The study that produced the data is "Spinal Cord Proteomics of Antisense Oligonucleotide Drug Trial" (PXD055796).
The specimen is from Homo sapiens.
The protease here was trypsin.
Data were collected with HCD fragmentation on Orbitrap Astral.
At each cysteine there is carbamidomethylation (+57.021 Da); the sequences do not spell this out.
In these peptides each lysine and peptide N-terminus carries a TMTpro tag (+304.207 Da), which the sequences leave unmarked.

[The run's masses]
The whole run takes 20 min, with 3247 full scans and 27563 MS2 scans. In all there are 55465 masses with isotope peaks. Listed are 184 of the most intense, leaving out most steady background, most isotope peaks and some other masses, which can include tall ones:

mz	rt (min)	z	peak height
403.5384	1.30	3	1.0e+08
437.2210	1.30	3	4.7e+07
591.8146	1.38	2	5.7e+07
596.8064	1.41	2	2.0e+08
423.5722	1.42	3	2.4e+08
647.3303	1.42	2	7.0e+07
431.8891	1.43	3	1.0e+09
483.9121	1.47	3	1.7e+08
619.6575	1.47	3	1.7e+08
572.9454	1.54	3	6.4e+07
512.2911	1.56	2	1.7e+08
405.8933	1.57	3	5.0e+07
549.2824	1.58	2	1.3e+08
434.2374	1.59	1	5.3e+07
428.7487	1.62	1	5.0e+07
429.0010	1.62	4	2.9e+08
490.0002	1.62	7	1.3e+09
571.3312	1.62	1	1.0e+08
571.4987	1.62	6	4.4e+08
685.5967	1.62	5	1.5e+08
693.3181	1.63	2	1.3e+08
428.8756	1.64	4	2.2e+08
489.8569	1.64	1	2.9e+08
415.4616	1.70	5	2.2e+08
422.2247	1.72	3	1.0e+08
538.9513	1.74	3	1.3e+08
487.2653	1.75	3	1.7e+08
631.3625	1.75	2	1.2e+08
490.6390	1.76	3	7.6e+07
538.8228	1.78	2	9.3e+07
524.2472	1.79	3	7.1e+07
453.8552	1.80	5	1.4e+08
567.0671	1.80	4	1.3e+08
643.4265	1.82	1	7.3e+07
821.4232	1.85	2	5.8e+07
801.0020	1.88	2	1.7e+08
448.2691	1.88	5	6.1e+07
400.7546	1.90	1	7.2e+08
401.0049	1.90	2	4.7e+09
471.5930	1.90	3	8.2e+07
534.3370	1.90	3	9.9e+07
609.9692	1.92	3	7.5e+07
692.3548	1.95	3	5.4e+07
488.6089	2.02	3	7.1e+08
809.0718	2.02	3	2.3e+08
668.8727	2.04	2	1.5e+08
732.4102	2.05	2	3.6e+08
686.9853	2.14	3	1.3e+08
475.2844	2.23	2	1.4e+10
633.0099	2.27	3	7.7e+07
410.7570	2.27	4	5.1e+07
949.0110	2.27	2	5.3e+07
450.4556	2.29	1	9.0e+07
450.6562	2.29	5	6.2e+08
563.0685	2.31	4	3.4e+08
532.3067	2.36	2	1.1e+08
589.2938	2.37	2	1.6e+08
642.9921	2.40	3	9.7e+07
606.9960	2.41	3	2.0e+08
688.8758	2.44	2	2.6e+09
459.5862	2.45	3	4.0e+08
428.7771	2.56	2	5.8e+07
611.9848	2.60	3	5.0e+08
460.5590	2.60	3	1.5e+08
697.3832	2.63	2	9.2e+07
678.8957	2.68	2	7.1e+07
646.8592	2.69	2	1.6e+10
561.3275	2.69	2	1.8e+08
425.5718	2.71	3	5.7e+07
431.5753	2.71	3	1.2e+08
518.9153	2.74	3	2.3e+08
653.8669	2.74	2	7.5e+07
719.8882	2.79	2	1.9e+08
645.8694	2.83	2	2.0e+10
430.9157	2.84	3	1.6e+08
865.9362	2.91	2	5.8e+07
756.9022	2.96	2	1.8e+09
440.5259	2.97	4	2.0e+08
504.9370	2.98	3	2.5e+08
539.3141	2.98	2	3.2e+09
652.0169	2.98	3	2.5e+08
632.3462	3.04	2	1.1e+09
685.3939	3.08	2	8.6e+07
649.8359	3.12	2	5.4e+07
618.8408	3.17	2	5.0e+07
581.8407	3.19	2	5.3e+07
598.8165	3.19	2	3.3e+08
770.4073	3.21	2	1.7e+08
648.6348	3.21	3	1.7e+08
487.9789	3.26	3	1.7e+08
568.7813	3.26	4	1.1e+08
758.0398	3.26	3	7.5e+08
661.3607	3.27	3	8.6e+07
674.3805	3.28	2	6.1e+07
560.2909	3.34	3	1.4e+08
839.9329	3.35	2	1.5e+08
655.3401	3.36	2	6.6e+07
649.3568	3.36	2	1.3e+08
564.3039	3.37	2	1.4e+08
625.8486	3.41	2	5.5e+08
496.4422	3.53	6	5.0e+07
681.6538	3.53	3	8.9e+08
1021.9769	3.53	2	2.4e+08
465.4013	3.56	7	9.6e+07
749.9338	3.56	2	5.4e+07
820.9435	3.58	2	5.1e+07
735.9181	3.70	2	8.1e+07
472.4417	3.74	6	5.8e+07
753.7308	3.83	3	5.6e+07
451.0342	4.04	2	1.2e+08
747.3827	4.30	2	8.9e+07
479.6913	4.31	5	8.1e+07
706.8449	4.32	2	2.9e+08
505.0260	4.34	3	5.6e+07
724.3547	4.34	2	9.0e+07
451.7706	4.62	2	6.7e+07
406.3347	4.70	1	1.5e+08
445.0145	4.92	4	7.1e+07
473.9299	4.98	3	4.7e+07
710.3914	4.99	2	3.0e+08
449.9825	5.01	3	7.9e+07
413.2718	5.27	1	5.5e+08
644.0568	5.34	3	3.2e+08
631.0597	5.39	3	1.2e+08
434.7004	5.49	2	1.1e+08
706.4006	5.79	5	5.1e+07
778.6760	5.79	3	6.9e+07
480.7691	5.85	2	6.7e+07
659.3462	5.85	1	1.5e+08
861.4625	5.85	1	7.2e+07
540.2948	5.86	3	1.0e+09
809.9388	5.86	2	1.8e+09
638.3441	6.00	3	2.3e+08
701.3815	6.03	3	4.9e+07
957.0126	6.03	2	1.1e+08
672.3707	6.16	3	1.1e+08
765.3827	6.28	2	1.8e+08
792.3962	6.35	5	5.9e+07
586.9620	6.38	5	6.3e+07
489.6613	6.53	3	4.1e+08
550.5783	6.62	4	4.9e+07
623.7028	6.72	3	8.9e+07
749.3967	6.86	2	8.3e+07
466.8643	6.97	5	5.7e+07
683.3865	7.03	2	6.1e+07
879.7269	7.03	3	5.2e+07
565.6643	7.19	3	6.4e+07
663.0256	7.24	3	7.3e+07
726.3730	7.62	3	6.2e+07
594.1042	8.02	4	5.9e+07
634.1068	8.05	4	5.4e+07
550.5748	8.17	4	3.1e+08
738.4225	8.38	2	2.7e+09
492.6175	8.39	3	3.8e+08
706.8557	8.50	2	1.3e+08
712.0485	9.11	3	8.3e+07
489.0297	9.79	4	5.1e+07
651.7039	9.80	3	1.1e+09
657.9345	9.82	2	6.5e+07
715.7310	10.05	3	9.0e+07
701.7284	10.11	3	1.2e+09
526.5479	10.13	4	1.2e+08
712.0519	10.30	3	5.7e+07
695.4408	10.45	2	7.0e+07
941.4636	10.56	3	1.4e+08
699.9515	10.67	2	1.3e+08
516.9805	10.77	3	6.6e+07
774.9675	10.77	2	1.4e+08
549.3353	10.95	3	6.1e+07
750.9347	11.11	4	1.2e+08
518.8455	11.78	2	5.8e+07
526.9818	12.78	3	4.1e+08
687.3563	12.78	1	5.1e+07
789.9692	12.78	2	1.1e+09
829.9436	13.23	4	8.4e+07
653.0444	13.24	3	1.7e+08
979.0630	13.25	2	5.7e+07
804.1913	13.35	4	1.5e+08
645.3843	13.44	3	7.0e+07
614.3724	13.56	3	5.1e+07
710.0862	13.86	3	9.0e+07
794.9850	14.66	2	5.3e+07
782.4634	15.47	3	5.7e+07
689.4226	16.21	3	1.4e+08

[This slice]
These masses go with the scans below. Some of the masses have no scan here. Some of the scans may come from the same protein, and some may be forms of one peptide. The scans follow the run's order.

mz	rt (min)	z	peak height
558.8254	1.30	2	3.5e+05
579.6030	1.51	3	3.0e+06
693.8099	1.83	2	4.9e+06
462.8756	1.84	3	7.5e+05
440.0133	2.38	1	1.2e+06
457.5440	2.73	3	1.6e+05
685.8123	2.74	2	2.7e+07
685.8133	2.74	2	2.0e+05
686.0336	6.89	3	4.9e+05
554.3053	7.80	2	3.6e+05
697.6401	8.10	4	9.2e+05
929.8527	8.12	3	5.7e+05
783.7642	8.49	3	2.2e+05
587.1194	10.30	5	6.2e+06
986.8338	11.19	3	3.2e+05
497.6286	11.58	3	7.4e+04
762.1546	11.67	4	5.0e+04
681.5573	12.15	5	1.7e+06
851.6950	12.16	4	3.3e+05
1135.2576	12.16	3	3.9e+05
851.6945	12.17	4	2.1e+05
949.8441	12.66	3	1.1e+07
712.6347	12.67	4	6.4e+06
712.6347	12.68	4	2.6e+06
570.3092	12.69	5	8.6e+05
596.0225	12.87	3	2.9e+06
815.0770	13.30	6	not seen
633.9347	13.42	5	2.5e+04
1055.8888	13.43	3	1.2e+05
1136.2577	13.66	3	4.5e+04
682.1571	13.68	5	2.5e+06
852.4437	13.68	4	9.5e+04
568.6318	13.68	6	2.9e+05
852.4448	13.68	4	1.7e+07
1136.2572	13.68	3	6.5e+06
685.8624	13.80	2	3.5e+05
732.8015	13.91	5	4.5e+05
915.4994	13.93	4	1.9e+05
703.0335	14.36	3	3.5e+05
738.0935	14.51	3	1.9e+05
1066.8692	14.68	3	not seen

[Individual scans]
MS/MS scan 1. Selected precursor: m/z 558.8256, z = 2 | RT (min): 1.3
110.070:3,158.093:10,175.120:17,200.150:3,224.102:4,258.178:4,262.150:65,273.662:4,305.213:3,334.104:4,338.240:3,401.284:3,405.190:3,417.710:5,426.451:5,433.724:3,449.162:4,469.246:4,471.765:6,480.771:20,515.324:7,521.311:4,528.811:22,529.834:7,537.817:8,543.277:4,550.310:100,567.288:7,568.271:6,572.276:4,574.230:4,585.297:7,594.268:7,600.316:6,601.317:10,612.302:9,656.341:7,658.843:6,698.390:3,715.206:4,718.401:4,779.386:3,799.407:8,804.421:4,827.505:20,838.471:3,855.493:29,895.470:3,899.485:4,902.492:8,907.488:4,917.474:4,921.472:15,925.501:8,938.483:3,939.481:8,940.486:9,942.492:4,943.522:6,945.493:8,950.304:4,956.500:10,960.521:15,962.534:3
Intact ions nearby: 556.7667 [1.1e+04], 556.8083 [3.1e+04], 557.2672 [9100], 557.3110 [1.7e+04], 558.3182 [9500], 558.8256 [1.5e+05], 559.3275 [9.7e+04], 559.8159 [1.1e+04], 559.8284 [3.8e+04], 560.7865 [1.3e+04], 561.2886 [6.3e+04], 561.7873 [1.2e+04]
Peptide: RAPPESR
Chance of being right: 85%
From: Thiosulfate sulfurtransferase (TST, Q16762)
Explained peaks:
| m/z | ion |
|---|---|
| 158.09 | y1-NH3 |
| 175.12 | y1 |
| 262.15 | y2 |
| 305.21 | tag ion |
| 471.77 | b6(2+) |
| 515.32 | b2-NH3 |
| 550.31 | precursor-NH3(2+) |
| 567.29 | y5-H2O |
| 568.27 | y5-NH3 |
| 585.30 | y5 |
| 656.34 | y6 |
| 827.51 | a5 |
| 838.47 | b5-NH3 |
| 855.49 | b5 |
| 925.50 | b6-NH3 |

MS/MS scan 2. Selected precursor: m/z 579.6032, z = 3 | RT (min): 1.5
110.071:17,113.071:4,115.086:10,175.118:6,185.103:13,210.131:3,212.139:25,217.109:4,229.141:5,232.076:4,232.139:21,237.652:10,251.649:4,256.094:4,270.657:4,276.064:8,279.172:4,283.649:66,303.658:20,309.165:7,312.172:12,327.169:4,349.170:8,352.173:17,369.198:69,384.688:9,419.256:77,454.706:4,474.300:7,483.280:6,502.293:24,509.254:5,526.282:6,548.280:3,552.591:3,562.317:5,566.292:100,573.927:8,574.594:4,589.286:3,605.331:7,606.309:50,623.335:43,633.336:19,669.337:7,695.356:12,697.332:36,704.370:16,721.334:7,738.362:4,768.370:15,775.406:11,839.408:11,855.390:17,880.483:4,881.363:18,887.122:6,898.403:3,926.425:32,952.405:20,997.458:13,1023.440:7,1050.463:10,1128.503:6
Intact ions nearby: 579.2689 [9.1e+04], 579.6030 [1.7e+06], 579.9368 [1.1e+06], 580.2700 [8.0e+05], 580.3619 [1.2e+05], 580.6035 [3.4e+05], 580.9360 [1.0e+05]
Peptide: NM(ox)MAACDPR(cit)HGR
Chance of being right: 90%
From: Tubulin beta-2B chain (TUBB2B, Q9BVA1) (or a close relative)
Explained peaks:
| m/z | ion |
|---|---|
| 110.07 | Imm-H |
| 175.12 | y1 |
| 185.10 | y3(2+) |
| 232.08 | internal-AC |
| 232.14 | y2 |
| 276.06 | internal-CD |
| 303.66 | y5-NH3(2+) |
| 312.17 | y5(2+) |
| 352.17 | y3-NH3 |
| 369.20 | y3 |
| 419.26 | b1 |
| 502.29 | b2-CH4SO |
| 509.25 | y4-NH3 |
| 526.28 | y4 |
| 548.28 | b2-H2O |
| 566.29 | b2 |
| 573.93 | precursor-NH3(3+) |
| 606.31 | y5-NH3 |
| 623.34 | y5 |
| 633.34 | b3-CH4SO |
| 669.34 | a3 |
| 697.33 | b3 |
| 704.37 | b4-CH4SO |
| 721.33 | y6-NH3 |
| 738.36 | y6 |
| 768.37 | b4 |
| 775.41 | b5-CH4SO |
| 839.41 | b5 |
| 881.36 | y7-NH3 |
| 898.40 | y7 |
| 952.41 | y8-NH3 |
| 1023.44 | y9-NH3 |
| 1050.46 | b7-CH4SO |

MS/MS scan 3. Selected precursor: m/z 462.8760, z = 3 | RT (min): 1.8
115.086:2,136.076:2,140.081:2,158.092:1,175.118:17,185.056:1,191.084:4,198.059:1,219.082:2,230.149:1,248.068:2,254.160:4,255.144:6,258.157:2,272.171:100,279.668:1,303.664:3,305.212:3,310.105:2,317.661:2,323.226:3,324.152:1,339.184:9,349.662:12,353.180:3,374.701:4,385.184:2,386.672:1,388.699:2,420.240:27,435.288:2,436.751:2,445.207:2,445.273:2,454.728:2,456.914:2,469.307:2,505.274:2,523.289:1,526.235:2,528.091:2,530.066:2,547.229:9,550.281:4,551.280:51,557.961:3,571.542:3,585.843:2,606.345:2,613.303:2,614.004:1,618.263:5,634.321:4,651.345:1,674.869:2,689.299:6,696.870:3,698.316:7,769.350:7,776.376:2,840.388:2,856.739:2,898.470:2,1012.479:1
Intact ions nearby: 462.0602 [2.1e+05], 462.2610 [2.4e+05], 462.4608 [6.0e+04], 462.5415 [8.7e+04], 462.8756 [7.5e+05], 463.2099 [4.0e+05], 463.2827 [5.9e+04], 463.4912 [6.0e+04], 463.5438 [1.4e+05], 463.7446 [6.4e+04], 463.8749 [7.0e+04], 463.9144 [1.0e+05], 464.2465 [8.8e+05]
Peptide: N(deam)MM(ox)AACDPR
Chance of being right: 98%
From: Tubulin beta-2B chain (TUBB2B, Q9BVA1) (or a close relative)
Explained peaks:
| m/z | ion |
|---|---|
| 158.09 | y1-NH3 |
| 175.12 | y1 |
| 254.16 | y2-H2O |
| 255.14 | y2-NH3 |
| 272.17 | y2 |
| 305.21 | tag ion |
| 420.24 | b1 |
| 523.29 | a2 |
| 547.23 | y4 |
| 551.28 | b2 |
| 618.26 | y5 |
| 634.32 | b3-CH4SO |
| 689.30 | y6 |
| 698.32 | b3 |
| 769.35 | b4 |
| 840.39 | b5 |

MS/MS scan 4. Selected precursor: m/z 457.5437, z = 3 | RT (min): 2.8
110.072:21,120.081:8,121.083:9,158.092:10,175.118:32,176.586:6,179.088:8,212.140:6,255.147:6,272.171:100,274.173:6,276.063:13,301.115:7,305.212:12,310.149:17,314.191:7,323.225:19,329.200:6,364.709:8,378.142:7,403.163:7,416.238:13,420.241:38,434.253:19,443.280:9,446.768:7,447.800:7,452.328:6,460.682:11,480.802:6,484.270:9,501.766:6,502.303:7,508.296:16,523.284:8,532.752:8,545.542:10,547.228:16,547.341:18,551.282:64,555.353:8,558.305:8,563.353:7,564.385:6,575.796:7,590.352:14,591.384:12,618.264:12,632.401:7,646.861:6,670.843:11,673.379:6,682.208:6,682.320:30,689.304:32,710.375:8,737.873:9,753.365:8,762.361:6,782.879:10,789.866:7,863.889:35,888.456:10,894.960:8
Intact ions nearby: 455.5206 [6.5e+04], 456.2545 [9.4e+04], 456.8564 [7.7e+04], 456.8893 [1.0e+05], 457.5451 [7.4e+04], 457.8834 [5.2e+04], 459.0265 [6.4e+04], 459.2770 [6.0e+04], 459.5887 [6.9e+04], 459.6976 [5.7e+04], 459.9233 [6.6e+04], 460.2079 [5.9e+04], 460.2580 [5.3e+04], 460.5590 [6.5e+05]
Relative to scan 3, the neutral mass is about 16.00 Da lighter. Recurring here: scan 3's b1, b2, y1, y2, y4, y5 and y6. Moved by the same mass: scan 3's b3 to 682.32, b4 to 753.37.
Peptide: N(deam)MMAACDPR
Chance of being right: 99%
From: Tubulin beta-2B chain (TUBB2B, Q9BVA1) (or a close relative)
Explained peaks:
| m/z | ion |
|---|---|
| 158.09 | y1-NH3 |
| 175.12 | y1 |
| 255.15 | y2-NH3 |
| 272.17 | y2 |
| 276.06 | internal-CD |
| 305.21 | tag ion |
| 420.24 | b1 |
| 523.28 | a2 |
| 547.23 | y4 |
| 551.28 | b2 |
| 618.26 | y5 |
| 682.32 | b3 |
| 689.30 | y6 |
| 753.37 | b4 |

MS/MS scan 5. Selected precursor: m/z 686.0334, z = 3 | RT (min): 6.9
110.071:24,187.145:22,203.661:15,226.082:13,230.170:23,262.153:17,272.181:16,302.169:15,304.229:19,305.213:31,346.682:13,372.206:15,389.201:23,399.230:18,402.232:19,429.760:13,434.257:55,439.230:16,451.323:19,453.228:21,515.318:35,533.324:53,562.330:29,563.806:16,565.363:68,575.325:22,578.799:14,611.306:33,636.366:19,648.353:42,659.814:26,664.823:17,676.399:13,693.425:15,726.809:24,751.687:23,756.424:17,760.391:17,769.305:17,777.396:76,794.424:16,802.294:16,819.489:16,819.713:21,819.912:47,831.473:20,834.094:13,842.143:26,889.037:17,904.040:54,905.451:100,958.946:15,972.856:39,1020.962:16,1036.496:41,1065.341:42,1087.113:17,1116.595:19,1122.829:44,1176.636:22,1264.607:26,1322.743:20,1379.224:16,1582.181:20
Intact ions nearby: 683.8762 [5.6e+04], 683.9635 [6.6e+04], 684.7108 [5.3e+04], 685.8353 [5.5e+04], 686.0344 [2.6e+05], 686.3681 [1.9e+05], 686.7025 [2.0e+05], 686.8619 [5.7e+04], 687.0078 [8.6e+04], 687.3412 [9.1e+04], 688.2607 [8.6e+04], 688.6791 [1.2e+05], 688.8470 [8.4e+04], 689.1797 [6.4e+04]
Peptide: EVDEQMLN(deam)VQNK
Chance of being right: 98%
From: Tubulin beta-2B chain (TUBB2B, Q9BVA1) (or a close relative)
Explained peaks:
| m/z | ion |
|---|---|
| 305.21 | tag ion |
| 434.26 | b1 |
| 451.32 | y1 |
| 515.32 | b2-H2O |
| 533.32 | b2 |
| 565.36 | y2 |
| 648.35 | b3 |
| 676.40 | y3-NH3 |
| 693.43 | y3 |
| 777.40 | b4 |
| 905.45 | b5 |
| 1036.50 | b6 |
| 1264.61 | b8 |

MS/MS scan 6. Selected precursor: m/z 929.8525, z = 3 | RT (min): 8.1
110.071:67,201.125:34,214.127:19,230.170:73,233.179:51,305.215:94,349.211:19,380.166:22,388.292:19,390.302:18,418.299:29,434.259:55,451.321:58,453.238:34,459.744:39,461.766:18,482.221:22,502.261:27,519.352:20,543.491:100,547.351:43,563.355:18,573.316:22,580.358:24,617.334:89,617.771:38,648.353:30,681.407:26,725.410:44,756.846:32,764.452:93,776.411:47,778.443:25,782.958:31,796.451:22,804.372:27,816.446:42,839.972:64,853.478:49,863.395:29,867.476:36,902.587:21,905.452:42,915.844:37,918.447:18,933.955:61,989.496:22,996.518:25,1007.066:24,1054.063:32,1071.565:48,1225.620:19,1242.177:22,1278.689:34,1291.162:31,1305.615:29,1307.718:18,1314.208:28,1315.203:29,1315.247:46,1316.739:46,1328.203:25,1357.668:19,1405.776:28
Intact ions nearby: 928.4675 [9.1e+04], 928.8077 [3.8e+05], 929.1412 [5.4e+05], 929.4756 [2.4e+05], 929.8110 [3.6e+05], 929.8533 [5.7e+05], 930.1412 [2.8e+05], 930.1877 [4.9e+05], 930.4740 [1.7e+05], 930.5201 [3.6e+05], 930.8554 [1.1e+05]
Peptide: EIVEVKEENIEDATEK
Chance of being right: 99%
From: High mobility group nucleosome-binding domain-containing protein 5 (HMGN5, P82970)
Explained peaks:
| m/z | ion |
|---|---|
| 305.22 | tag ion |
| 434.26 | b1 |
| 451.32 | y1 |
| 519.35 | a2 |
| 547.35 | b2 |
| 580.36 | y2 |
| 681.41 | y3 |
| 782.96 | b8(2+) |
| 839.97 | b9(2+) |
| 867.48 | y5 |
| 996.52 | y6 |
| 1007.07 | y12(2+) |
| 1054.06 | b13(2+) |
| 1071.57 | y13(2+) |
Likely also present: DEVQEVVYFSAADHEPESK, charge 3, m/z 929.80; its peaks: b3 648.35, y4 764.45, b4 776.41, b5 905.45

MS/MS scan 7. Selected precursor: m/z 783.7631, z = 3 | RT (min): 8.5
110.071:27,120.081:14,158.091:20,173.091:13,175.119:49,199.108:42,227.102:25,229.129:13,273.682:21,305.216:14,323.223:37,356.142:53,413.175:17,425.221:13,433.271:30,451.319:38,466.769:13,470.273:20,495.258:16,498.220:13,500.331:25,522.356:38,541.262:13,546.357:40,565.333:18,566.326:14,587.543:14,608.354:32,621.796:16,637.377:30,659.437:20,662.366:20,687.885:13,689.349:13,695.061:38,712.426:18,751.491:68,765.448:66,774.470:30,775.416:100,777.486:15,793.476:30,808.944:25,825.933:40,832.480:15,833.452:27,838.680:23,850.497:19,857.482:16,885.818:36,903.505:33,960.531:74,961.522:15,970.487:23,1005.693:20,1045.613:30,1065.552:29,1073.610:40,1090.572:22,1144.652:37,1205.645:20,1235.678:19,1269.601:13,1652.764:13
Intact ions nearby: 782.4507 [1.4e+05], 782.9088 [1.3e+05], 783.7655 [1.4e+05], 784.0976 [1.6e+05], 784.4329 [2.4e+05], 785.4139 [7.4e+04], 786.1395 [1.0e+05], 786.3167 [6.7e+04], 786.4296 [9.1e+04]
Peptide: QLIDEGIAPEEGGVDAK
Chance of being right: 99%
From: Zinc finger C3HC-type protein 1 (ZC3HC1, Q86WB0)
Explained peaks:
| m/z | ion |
|---|---|
| 305.22 | tag ion |
| 356.14 | internal-PEE |
| 433.27 | b1 |
| 451.32 | y1 |
| 522.36 | y2 |
| 546.36 | b2 |
| 637.38 | y3 |
| 659.44 | b3 |
| 774.47 | b4 |
| 793.48 | y5 |
| 832.48 | y6-H2O |
| 833.45 | y6-NH3 |
| 850.50 | y6 |
| 903.51 | b5 |
| 960.53 | b6 |
| 961.52 | y7-H2O |
| 1045.61 | a7 |
| 1073.61 | b7 |
| 1090.57 | y8-H2O |
| 1144.65 | b8 |
| 1205.65 | y9 |

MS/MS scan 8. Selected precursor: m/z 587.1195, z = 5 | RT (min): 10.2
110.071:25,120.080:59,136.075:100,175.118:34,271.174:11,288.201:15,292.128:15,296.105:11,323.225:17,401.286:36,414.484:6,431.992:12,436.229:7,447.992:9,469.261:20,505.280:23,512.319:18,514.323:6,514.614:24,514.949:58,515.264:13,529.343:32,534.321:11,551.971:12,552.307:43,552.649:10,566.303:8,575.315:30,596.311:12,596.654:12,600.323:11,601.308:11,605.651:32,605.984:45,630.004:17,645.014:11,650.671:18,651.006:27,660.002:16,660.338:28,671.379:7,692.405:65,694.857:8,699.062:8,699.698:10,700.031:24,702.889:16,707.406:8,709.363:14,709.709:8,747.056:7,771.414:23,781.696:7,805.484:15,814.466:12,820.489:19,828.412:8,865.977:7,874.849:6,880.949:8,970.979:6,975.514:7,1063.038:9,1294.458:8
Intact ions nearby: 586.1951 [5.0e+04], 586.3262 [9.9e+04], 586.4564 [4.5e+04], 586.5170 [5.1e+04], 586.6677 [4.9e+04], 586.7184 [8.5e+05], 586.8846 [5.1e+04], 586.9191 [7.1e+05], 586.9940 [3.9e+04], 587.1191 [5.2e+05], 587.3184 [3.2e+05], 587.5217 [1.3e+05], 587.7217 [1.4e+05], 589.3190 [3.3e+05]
Peptide: no confident match

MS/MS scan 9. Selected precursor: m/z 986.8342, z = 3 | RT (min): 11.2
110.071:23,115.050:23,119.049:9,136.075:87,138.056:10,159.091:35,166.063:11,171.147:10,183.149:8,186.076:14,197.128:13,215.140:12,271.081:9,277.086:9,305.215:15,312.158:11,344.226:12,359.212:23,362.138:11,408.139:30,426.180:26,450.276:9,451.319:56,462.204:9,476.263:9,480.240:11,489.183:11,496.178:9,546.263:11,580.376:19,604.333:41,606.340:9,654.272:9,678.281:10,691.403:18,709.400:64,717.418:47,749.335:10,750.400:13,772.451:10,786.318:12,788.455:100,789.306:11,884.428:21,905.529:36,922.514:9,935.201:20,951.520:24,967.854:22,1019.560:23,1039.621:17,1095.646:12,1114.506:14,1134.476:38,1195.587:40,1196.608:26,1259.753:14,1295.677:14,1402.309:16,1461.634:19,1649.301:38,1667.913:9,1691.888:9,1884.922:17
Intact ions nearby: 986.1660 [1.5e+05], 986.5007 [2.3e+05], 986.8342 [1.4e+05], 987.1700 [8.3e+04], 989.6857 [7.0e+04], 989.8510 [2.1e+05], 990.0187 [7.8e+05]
Peptide: ANNIAYEDVVGGEDWNPVEEK at M+2
Chance of being right: 90%
From: Secretogranin-2 (SCG2, P13521)
Explained peaks:
| m/z | ion |
|---|---|
| 115.05 | internal-GG |
| 136.08 | Imm-Y |
| 159.09 | Imm-W |
| 197.13 | internal-PV |
| 305.22 | tag ion |
| 408.14 | internal-YED |
| 451.32 | y1 |
| 604.33 | b3 |
| 709.40 | y3 |
| 717.42 | b4 |
| 788.46 | b5 |
| 905.53 | y5 |
| 951.52 | b6 |
| 1019.56 | y6 |
| 1195.59 | b8 |

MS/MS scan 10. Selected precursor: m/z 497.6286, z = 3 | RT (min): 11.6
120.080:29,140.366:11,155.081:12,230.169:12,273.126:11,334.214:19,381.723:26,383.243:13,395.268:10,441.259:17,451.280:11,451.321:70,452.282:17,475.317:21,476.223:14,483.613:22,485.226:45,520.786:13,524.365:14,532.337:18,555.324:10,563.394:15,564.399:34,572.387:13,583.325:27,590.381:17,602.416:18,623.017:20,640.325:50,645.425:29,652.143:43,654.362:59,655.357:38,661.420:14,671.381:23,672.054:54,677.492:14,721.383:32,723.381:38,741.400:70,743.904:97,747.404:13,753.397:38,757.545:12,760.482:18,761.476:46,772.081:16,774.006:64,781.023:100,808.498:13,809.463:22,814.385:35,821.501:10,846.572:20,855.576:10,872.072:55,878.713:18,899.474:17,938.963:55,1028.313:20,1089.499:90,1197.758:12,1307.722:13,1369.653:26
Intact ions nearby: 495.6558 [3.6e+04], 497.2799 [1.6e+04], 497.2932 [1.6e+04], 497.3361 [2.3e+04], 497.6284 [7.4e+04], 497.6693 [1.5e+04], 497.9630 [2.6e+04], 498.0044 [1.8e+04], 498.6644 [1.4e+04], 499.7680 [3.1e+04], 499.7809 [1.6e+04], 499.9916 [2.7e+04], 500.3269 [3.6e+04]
Peptide: FMACLLK
Chance of being right: 99%
From: DENN domain-containing protein 4B (DENND4B, O75064)
Explained peaks:
| m/z | ion |
|---|---|
| 120.08 | Imm-F |
| 451.32 | y1 |
| 452.28 | b1 |
| 555.32 | a2 |
| 564.40 | y2 |
| 583.33 | b2 |
| 654.36 | b3 |
| 677.49 | y3 |
| 814.39 | b4 |

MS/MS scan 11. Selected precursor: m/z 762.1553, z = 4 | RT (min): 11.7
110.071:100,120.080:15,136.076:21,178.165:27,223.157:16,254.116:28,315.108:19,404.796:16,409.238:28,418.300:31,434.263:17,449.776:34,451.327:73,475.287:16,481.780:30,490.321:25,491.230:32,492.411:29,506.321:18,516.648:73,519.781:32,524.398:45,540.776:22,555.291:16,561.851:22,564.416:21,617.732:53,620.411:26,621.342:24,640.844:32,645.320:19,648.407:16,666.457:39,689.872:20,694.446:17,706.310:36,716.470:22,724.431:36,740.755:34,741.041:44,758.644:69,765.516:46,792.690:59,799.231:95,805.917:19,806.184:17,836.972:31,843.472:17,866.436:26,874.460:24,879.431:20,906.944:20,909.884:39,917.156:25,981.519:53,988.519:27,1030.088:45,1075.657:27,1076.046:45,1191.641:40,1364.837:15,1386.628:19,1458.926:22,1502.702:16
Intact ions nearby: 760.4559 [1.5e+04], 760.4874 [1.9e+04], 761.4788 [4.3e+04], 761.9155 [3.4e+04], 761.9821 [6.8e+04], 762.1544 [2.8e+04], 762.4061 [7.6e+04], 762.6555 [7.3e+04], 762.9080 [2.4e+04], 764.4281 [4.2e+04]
Peptide: LLYMHM(ox)LGYPAHFGQLECLK
Chance of being right: 65%
Other possibilities: LLYM(ox)HMLGYPAHFGQLECLK, probability 25%
Positional isomers that this scan does not fully resolve.
From: AP-1 complex subunit gamma-1 (AP1G1, O43747)
Explained peaks, assuming the first:
| m/z | ion |
|---|---|
| 110.07 | Imm-H |
| 120.08 | Imm-F |
| 136.08 | Imm-Y |
| 418.30 | b1 |
| 451.33 | y1 |
| 481.78 | b5(2+) |
| 555.29 | b6(2+) |
| 640.84 | y8-H2O(2+) |
| 666.46 | a3 |
| 694.45 | b3 |
| 724.43 | y3 |
| 741.04 | y16(3+) |
| 805.92 | b11(2+) |
| 874.46 | b12(2+) |

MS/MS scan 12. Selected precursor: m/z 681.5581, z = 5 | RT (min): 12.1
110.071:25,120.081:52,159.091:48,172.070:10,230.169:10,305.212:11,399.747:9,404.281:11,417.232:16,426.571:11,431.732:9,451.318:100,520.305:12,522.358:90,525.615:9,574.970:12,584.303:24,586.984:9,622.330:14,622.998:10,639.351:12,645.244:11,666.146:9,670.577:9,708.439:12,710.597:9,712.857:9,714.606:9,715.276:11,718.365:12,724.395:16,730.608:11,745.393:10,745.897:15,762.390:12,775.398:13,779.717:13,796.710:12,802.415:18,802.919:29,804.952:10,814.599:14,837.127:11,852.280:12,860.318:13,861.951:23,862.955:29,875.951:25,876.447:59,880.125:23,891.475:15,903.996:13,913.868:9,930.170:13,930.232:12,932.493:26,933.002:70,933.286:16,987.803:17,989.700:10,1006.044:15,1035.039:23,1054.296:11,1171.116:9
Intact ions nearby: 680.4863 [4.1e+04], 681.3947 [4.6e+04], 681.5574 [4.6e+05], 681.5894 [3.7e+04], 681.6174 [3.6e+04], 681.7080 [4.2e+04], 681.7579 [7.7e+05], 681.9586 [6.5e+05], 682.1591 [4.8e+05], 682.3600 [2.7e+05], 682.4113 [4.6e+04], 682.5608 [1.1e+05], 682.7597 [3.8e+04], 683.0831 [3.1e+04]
Peptide: SGAFGHLFRPDNFIFGQSGAGNNWAK
Chance of being right: 90%
From: Tubulin beta-3 chain (TUBB3, Q13509)
Explained peaks:
| m/z | ion |
|---|---|
| 110.07 | Imm-H |
| 120.08 | Imm-F |
| 159.09 | Imm-W |
| 172.07 | internal-GN |
| 305.21 | tag ion |
| 426.57 | b9(3+) |
| 451.32 | y1 |
| 520.31 | b3 |
| 522.36 | y2 |
| 584.30 | b13(3+) |
| 639.35 | b9(2+) |
| 708.44 | y3 |
| 724.40 | b5 |
| 745.39 | b11(2+) |
| 745.90 | b11(2+)+i |
| 762.39 | y12-NH3(2+) |
| 802.42 | b12(2+) |
| 802.92 | b12(2+)+i |
| 875.95 | b13(2+) |
| 932.49 | b14(2+) |
| 1006.04 | b15(2+) |

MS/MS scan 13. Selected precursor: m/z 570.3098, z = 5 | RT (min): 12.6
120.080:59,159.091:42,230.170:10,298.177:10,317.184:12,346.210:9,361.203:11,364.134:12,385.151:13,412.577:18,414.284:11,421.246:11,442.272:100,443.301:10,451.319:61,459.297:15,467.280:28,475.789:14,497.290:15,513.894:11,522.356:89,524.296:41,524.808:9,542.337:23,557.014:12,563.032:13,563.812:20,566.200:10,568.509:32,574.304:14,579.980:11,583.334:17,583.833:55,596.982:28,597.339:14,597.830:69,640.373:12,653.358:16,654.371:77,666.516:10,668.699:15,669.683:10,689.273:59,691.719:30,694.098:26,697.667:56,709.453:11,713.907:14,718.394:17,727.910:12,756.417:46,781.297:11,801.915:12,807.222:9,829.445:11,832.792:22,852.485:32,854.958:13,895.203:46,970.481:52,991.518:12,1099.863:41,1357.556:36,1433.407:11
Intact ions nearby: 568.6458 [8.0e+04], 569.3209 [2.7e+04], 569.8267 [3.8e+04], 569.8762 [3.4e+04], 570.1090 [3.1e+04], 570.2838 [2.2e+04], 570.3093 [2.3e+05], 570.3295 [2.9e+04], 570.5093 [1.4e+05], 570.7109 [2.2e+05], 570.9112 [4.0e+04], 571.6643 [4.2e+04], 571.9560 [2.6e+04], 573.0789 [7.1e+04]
Relative to scan 12, the neutral mass is about 556.24 Da lighter. Shared peaks include that scan's y1 and y2. Moved by the same mass, divided by the ion's charge: scan 12's b11(2+) to 467.28 (b5(2+) here), b12(2+) to 524.30 (b6(2+) here), b13(2+) to 597.83 (b7(2+) here), b14(2+) to 654.37 (b8(2+) here), b15(2+) to 727.91 (b9(2+) here).
Peptide: LFRPDNFIFGQSGAGNNWAK
Chance of being right: 90%
From: Tubulin beta-3 chain (TUBB3, Q13509)
Explained peaks:
| m/z | ion |
|---|---|
| 120.08 | Imm-F |
| 159.09 | Imm-W |
| 346.21 | y3-NH3(2+) |
| 451.32 | y1 |
| 467.28 | b5(2+) |
| 522.36 | y2 |
| 524.30 | b6(2+) |
| 597.83 | b7(2+) |
| 654.37 | b8(2+) |
| 727.91 | b9(2+) |
| 756.42 | b10(2+) |
| 854.96 | b12-H2O(2+) |

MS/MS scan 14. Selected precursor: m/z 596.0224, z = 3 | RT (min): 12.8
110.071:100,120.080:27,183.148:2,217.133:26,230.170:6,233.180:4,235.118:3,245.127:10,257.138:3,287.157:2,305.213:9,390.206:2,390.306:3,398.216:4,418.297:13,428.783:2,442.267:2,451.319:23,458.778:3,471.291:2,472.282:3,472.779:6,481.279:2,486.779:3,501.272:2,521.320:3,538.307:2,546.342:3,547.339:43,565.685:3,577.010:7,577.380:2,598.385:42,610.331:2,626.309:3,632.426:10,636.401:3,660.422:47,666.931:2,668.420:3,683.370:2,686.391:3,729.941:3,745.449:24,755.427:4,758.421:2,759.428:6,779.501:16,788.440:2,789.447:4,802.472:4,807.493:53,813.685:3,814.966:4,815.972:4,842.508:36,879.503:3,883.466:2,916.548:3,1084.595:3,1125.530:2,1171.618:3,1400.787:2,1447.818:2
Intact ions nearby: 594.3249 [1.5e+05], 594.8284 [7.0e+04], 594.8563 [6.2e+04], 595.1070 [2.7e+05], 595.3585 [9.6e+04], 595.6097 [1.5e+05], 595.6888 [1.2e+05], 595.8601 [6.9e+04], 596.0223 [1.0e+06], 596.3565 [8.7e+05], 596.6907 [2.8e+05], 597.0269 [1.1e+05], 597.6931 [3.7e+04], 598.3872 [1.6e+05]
Peptide: LEIFHPFFK
Chance of being right: 99%
From: Rho GTPase-activating protein 35 (ARHGAP35, Q9NRY4)
Explained peaks:
| m/z | ion |
|---|---|
| 110.07 | Imm-H |
| 120.08 | Imm-F |
| 217.13 | internal-PF-CO |
| 235.12 | internal-HP |
| 245.13 | internal-PF |
| 305.21 | tag ion |
| 390.31 | a1 |
| 398.22 | internal-IFH |
| 418.30 | b1 |
| 451.32 | y1 |
| 472.78 | b5(2+) |
| 547.34 | b2 |
| 598.39 | y2 |
| 632.43 | a3 |
| 660.42 | b3 |
| 745.45 | y3 |
| 779.50 | a4 |
| 807.49 | b4 |
| 842.51 | y4 |

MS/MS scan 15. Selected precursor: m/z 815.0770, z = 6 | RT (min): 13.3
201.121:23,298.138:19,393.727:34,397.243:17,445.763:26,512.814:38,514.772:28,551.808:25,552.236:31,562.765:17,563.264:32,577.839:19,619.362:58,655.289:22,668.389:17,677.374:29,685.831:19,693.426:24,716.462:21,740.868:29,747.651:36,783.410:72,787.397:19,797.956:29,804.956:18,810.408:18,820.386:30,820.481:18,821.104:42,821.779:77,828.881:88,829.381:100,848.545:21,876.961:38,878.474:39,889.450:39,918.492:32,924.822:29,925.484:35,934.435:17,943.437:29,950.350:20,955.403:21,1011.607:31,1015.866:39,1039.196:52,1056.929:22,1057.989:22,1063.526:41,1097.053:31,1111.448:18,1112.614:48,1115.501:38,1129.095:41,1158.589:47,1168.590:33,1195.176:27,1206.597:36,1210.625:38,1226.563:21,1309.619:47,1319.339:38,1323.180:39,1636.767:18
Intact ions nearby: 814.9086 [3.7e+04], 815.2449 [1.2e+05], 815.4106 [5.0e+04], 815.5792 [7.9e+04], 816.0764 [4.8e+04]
Peptide: TGEKPN(deam)GSVEPERELDLPVDLDDISEADLDHPDLFQNR at M+1
Chance of being right: 60%
From: Secretogranin-2 (SCG2, P13521), if the peptide is right
Explained peaks:
| m/z | ion |
|---|---|
| 512.81 | b4(2+) |
| 562.77 | y9-NH3(2+) |
| 563.26 | y9-NH3(2+)+i |
| 655.29 | internal-PVDLDD |
| 677.37 | y5 |
| 783.41 | b16(3+) |
| 821.10 | b17(3+) |
| 828.88 | y14(2+) |
| 829.38 | y14(2+)+i |
| 889.45 | y7 |
| 924.82 | b20(3+) |
| 934.44 | y16-NH3(2+) |
| 1039.20 | b23(3+) |

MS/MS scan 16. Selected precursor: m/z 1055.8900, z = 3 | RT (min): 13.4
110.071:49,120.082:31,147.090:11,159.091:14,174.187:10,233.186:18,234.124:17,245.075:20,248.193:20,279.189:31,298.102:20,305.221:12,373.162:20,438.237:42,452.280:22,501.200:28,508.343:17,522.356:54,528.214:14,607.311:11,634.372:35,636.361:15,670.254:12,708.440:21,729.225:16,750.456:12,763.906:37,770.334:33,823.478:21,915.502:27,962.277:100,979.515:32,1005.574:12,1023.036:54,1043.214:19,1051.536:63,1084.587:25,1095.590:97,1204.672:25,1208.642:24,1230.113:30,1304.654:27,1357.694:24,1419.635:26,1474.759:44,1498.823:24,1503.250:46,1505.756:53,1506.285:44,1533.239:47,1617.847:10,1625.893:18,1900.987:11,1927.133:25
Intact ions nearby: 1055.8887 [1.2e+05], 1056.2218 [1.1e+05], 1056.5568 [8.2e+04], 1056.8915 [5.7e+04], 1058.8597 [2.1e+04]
Peptide: FGQIFRPDNFVFGQSGAGNNWAK
Chance of being right: 99%
From: Tubulin beta-2B chain (TUBB2B, Q9BVA1) (or a close relative)
Explained peaks:
| m/z | ion |
|---|---|
| 120.08 | Imm-F |
| 159.09 | Imm-W |
| 452.28 | b1 |
| 522.36 | y2 |
| 708.44 | y3 |
| 750.46 | b4 |
| 763.91 | b10(2+) |
| 915.50 | b13(2+) |
| 979.52 | b14(2+) |
| 1023.04 | b15(2+) |
| 1051.54 | b16(2+) |
| 1208.64 | y9 |
| 1357.69 | y22(2+) |
| 1625.89 | b11 |
| 1900.99 | y15 |

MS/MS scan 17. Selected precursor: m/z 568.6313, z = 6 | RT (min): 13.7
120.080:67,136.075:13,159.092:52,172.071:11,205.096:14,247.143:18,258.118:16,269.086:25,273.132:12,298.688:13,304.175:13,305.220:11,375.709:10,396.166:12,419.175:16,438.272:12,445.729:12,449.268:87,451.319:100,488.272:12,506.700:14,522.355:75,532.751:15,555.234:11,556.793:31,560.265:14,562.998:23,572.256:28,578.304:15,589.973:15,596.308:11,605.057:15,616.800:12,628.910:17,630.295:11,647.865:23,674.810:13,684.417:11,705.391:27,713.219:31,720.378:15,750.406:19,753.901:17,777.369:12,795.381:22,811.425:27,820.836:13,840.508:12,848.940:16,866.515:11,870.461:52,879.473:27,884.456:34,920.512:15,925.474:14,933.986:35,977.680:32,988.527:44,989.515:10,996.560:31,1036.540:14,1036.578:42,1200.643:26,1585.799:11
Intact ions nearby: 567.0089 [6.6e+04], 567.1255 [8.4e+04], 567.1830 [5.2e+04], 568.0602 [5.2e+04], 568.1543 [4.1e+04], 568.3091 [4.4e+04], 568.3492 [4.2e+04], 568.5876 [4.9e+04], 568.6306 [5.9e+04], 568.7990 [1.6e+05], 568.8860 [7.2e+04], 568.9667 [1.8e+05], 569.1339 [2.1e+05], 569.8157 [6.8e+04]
Peptide: SGPFGQIFRPDNFVFGQSGAGNNWAK
Chance of being right: 90%
From: Tubulin beta-2B chain (TUBB2B, Q9BVA1) (or a close relative)
Explained peaks:
| m/z | ion |
|---|---|
| 120.08 | Imm-F |
| 159.09 | Imm-W |
| 449.27 | b2 |
| 451.32 | y1 |
| 522.36 | y2 |
| 596.31 | y9-NH3(2+) |
| 647.87 | b9(2+) |
| 750.41 | b5 |
| 753.90 | b11(2+) |
| 811.43 | y13-H2O(2+) |
| 884.46 | b13(2+) |
| 925.47 | b14-NH3(2+) |
| 933.99 | b14(2+) |

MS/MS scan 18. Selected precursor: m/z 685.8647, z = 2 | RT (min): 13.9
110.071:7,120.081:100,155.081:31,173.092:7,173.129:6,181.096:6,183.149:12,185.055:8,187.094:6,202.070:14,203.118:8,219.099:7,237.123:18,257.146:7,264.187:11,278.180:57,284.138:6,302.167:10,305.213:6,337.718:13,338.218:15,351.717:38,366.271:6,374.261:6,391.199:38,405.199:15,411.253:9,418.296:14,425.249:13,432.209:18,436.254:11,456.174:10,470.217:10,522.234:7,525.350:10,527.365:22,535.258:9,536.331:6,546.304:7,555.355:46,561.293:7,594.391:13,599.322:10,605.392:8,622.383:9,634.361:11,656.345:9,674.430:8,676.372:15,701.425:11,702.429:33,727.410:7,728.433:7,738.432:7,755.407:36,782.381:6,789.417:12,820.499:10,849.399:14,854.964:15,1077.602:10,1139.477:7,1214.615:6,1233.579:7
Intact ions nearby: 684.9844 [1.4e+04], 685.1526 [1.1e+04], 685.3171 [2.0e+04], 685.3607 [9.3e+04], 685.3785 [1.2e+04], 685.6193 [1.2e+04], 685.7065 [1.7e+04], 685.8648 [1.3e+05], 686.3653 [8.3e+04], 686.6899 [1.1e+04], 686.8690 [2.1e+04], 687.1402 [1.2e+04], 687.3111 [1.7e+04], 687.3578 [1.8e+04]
Peptide: LHFFMPGFA
Chance of being right: 99%
From: Tubulin beta-2B chain (TUBB2B, Q9BVA1) (or a close relative)
Explained peaks:
| m/z | ion |
|---|---|
| 110.07 | Imm-H |
| 120.08 | Imm-F |
| 237.12 | y2 |
| 305.21 | tag ion |
| 391.20 | y4 |
| 418.30 | b1 |
| 425.25 | b4(2+) |
| 522.23 | y5 |
| 527.37 | a2 |
| 555.36 | b2 |
| 674.43 | a3 |
| 702.43 | b3 |
| 1077.60 | b6 |

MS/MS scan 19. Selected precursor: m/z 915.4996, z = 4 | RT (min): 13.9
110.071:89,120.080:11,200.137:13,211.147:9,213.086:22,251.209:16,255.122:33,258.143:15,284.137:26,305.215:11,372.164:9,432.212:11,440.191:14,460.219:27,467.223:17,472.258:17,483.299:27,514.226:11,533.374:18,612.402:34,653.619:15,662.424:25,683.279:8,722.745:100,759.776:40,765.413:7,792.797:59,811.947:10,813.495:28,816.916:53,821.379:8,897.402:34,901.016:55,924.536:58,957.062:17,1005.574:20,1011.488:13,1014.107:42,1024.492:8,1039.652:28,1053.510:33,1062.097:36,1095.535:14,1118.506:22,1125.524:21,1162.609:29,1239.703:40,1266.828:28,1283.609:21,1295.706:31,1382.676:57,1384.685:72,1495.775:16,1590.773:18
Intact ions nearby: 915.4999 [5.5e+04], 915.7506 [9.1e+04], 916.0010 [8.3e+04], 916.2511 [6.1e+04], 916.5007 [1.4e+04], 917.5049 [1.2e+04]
Peptide: TLKLTTPTYGDLNHLVSATMSGVTTCLR
Chance of being right: 90%
From: Tubulin beta-2B chain (TUBB2B, Q9BVA1) (or a close relative)
Explained peaks:
| m/z | ion |
|---|---|
| 110.07 | Imm-H |
| 258.14 | internal-VSA |
| 305.22 | tag ion |
| 759.78 | b15(3+) |
| 792.80 | b16(3+) |
| 816.92 | y15(2+) |
| 957.06 | b12(2+) |
| 1005.57 | b13-NH3(2+) |
| 1024.49 | y9 |
| 1266.83 | b6 |
| 1283.61 | y12 |
| 1382.68 | y13 |
| 1495.78 | y14 |

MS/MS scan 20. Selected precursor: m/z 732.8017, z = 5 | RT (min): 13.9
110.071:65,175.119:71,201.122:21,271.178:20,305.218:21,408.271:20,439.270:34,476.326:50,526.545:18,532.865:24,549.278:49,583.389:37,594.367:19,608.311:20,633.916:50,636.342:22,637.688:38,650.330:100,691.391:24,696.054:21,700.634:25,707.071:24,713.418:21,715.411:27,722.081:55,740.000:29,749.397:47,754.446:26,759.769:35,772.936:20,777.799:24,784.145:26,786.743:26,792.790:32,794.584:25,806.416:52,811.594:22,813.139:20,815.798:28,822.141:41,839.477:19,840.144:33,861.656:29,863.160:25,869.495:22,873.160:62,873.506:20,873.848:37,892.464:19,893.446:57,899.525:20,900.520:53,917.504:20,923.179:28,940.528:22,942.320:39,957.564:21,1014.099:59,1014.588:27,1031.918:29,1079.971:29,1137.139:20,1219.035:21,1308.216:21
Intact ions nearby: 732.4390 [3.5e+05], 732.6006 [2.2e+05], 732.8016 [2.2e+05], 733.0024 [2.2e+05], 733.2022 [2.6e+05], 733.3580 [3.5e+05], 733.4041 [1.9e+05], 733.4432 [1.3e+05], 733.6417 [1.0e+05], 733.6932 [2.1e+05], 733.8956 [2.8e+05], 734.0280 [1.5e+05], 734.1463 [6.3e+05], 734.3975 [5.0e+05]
Peptide: TLKLTTPTYGDLNHLVSATMSGVTTCLR at M+1
Chance of being right: 98%
From: Tubulin beta-2B chain (TUBB2B, Q9BVA1) (or a close relative)
Explained peaks:
| m/z | ion |
|---|---|
| 110.07 | Imm-H |
| 175.12 | y1 |
| 201.12 | internal-VT |
| 271.18 | y2-NH3 |
| 476.33 | b3(2+) |
| 532.87 | b4(2+) |
| 549.28 | y4 |
| 583.39 | b5(2+) |
| 633.92 | b6(2+) |
| 650.33 | y5 |
| 722.08 | b14(3+) |
| 749.40 | y6 |
| 759.77 | b15(3+) |
| 792.79 | b16(3+) |
| 806.42 | y7 |
| 893.45 | y8 |
| 900.52 | b11(2+) |
| 1014.10 | b13(2+) |

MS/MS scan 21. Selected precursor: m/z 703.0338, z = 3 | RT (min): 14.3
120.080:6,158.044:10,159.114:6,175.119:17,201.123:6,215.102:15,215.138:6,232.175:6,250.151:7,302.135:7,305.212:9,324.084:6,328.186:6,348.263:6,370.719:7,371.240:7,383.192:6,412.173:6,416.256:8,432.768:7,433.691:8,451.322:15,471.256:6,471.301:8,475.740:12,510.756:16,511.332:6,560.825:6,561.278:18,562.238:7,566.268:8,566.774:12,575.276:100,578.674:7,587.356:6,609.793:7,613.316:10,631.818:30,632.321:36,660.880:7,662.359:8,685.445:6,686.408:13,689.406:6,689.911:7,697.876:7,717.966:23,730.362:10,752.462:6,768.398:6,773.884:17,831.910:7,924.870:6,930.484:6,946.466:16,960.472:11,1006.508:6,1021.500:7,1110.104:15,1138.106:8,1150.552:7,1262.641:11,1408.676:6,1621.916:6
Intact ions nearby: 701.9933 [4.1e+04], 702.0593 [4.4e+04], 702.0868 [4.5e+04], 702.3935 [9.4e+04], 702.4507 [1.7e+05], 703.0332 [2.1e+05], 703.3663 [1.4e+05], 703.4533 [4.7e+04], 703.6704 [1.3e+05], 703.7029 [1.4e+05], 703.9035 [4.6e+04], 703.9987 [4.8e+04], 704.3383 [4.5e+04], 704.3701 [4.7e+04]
Peptide: GHYTEGAELVDSVLDVV
Chance of being right: 45%
From: Tubulin beta-2B chain (TUBB2B, Q9BVA1) (or a close relative), if the peptide is right
Explained peaks:
| m/z | ion |
|---|---|
| 250.15 | b2(2+) |
| 302.14 | internal-VDS |
| 305.21 | tag ion |
| 328.19 | internal-LVD |
| 471.30 | a2 |
| 510.76 | b7(2+) |
| 566.27 | b8-H2O(2+) |
| 575.28 | b8(2+) |
| 631.82 | b9(2+) |
| 632.32 | b9(2+)+i |
| 662.36 | b3 |
| 831.91 | b13(2+) |
| 1262.64 | b9 |

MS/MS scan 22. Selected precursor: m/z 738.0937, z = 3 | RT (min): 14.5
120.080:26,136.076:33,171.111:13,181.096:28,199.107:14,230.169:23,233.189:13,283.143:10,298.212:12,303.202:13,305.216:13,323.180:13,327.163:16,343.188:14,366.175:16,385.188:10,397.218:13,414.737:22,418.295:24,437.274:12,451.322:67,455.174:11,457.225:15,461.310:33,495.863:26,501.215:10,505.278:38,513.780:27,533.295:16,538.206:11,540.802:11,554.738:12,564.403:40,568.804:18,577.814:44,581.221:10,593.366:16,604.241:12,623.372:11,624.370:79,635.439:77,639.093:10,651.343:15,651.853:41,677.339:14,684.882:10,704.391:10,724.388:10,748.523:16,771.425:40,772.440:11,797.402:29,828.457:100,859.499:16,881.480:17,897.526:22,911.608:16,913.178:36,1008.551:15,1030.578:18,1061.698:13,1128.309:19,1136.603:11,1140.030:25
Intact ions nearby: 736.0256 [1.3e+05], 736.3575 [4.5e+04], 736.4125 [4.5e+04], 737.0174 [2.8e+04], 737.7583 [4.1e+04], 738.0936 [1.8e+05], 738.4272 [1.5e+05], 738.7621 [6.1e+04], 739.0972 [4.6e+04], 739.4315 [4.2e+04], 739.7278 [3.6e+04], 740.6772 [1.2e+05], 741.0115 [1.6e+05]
Peptide: VGYFGPTQFYIALK
Chance of being right: 99%
From: RalBP1-associated Eps domain-containing protein 2 (REPS2, Q8NFH8)
Explained peaks:
| m/z | ion |
|---|---|
| 120.08 | Imm-F |
| 136.08 | Imm-Y |
| 298.21 | internal-IAL |
| 305.22 | tag ion |
| 327.16 | internal-PTQ |
| 451.32 | y1 |
| 461.31 | b2 |
| 564.40 | y2 |
| 624.37 | b3 |
| 635.44 | y3 |
| 748.52 | y4 |
| 771.43 | b4 |
| 828.46 | b5 |
| 1008.55 | b7-H2O |
| 1136.60 | b8-H2O |

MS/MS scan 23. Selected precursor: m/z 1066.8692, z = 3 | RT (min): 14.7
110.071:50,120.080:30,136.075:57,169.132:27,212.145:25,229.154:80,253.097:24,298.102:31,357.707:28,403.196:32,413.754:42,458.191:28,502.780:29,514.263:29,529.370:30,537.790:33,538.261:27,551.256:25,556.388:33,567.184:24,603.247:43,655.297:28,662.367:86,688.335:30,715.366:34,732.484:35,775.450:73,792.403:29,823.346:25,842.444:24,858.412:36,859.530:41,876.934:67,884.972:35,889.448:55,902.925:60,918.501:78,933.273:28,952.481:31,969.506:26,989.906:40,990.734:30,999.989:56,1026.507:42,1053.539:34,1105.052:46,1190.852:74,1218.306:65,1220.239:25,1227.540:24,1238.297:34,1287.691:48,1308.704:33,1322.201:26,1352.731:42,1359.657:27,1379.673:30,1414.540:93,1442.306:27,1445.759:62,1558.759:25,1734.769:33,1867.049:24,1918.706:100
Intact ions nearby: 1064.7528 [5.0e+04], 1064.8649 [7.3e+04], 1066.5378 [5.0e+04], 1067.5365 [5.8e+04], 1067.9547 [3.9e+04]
Peptide: ELDLPVDLDDISEADLDHPDLFQNR
Chance of being right: 60%
From: Secretogranin-2 (SCG2, P13521), if the peptide is right
Explained peaks:
| m/z | ion |
|---|---|
| 110.07 | Imm-H |
| 120.08 | Imm-F |
| 662.37 | b3 |
| 775.45 | b4 |
| 792.40 | y6 |
| 889.45 | y7 |
| 1026.51 | y8 |

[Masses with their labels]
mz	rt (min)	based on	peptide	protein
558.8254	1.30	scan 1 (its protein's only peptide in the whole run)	RAPPESR	TST (rests on one peptide)
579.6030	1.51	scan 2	NM(ox)MAACDPR(cit)HGR	TUBB2B (or a close relative)
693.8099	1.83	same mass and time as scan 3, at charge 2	N(deam)MM(ox)AACDPR	TUBB2B (or a close relative)
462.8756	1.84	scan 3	N(deam)MM(ox)AACDPR	TUBB2B (or a close relative)
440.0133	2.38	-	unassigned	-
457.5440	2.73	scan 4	N(deam)MMAACDPR	TUBB2B (or a close relative)
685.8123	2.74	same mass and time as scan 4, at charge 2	N(deam)MMAACDPR	TUBB2B (or a close relative)
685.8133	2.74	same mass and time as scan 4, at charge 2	N(deam)MMAACDPR	TUBB2B (or a close relative)
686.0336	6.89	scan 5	EVDEQMLN(deam)VQNK	TUBB2B (or a close relative)
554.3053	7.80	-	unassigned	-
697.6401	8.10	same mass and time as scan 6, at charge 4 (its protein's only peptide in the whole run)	EIVEVKEENIEDATEK	HMGN5 (rests on one peptide)
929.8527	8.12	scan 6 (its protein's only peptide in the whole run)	EIVEVKEENIEDATEK	HMGN5 (rests on one peptide)
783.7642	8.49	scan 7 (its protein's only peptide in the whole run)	QLIDEGIAPEEGGVDAK	ZC3HC1 (rests on one peptide)
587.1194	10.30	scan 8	unassigned	-
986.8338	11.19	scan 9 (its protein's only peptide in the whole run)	ANNIAYEDVVGGEDWNPVEEK at M+2	SCG2 (rests on one peptide)
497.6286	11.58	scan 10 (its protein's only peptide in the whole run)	FMACLLK	DENND4B (rests on one peptide)
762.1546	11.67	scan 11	LLYMHM(ox)LGYPAHFGQLECLK (site uncertain)	AP1G1
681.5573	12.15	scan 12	SGAFGHLFRPDNFIFGQSGAGNNWAK	TUBB3
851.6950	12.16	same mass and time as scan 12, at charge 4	SGAFGHLFRPDNFIFGQSGAGNNWAK	TUBB3
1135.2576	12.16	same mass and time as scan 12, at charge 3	SGAFGHLFRPDNFIFGQSGAGNNWAK	TUBB3
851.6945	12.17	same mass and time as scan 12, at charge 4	SGAFGHLFRPDNFIFGQSGAGNNWAK	TUBB3
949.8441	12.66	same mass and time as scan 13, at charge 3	LFRPDNFIFGQSGAGNNWAK	TUBB3
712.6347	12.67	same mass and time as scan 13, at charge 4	LFRPDNFIFGQSGAGNNWAK	TUBB3
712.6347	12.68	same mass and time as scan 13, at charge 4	LFRPDNFIFGQSGAGNNWAK	TUBB3
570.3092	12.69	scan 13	LFRPDNFIFGQSGAGNNWAK	TUBB3
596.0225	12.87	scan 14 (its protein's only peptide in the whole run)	LEIFHPFFK	ARHGAP35 (rests on one peptide)
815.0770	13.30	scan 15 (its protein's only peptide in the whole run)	TGEKPN(deam)GSVEPERELDLPVDLDDISEADLDHPDLFQNR at M+1 (uncertain)	SCG2, if the peptide is right (rests on one peptide)
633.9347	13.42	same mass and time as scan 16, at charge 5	FGQIFRPDNFVFGQSGAGNNWAK	TUBB2B (or a close relative)
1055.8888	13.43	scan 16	FGQIFRPDNFVFGQSGAGNNWAK	TUBB2B (or a close relative)
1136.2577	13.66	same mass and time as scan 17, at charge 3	SGPFGQIFRPDNFVFGQSGAGNNWAK	TUBB2B (or a close relative)
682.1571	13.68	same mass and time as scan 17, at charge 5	SGPFGQIFRPDNFVFGQSGAGNNWAK	TUBB2B (or a close relative)
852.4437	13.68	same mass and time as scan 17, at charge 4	SGPFGQIFRPDNFVFGQSGAGNNWAK	TUBB2B (or a close relative)
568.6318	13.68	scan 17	SGPFGQIFRPDNFVFGQSGAGNNWAK	TUBB2B (or a close relative)
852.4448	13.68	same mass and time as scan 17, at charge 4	SGPFGQIFRPDNFVFGQSGAGNNWAK	TUBB2B (or a close relative)
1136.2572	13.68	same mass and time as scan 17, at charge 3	SGPFGQIFRPDNFVFGQSGAGNNWAK	TUBB2B (or a close relative)
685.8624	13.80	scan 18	LHFFMPGFA	TUBB2B (or a close relative)
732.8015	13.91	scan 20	TLKLTTPTYGDLNHLVSATMSGVTTCLR at M+1	TUBB2B (or a close relative)
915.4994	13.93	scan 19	TLKLTTPTYGDLNHLVSATMSGVTTCLR	TUBB2B (or a close relative)
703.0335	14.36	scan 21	GHYTEGAELVDSVLDVV (only a guess)	TUBB2B (or a close relative), if the peptide is right
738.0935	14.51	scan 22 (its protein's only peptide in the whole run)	VGYFGPTQFYIALK	REPS2 (rests on one peptide)
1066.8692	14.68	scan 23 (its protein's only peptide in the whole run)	ELDLPVDLDDISEADLDHPDLFQNR (uncertain)	SCG2, if the peptide is right (rests on one peptide)

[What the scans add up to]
- Scans 2, 3, 4, 5, 16, 17, 18, 19 and 20: 7 peptides of Tubulin beta-2B chain (TUBB2B, Q9BVA1). These scans cover residues 78-103, 214-241, 263-271, 298-309 and 325-336 of its 445 residues. Each could also come from a close relative. Scan 21 may belong here too.
- Scans 12 and 13: 2 peptides of Tubulin beta-3 chain (TUBB3, Q13509). These scans cover residues 78-103 of its 450 residues.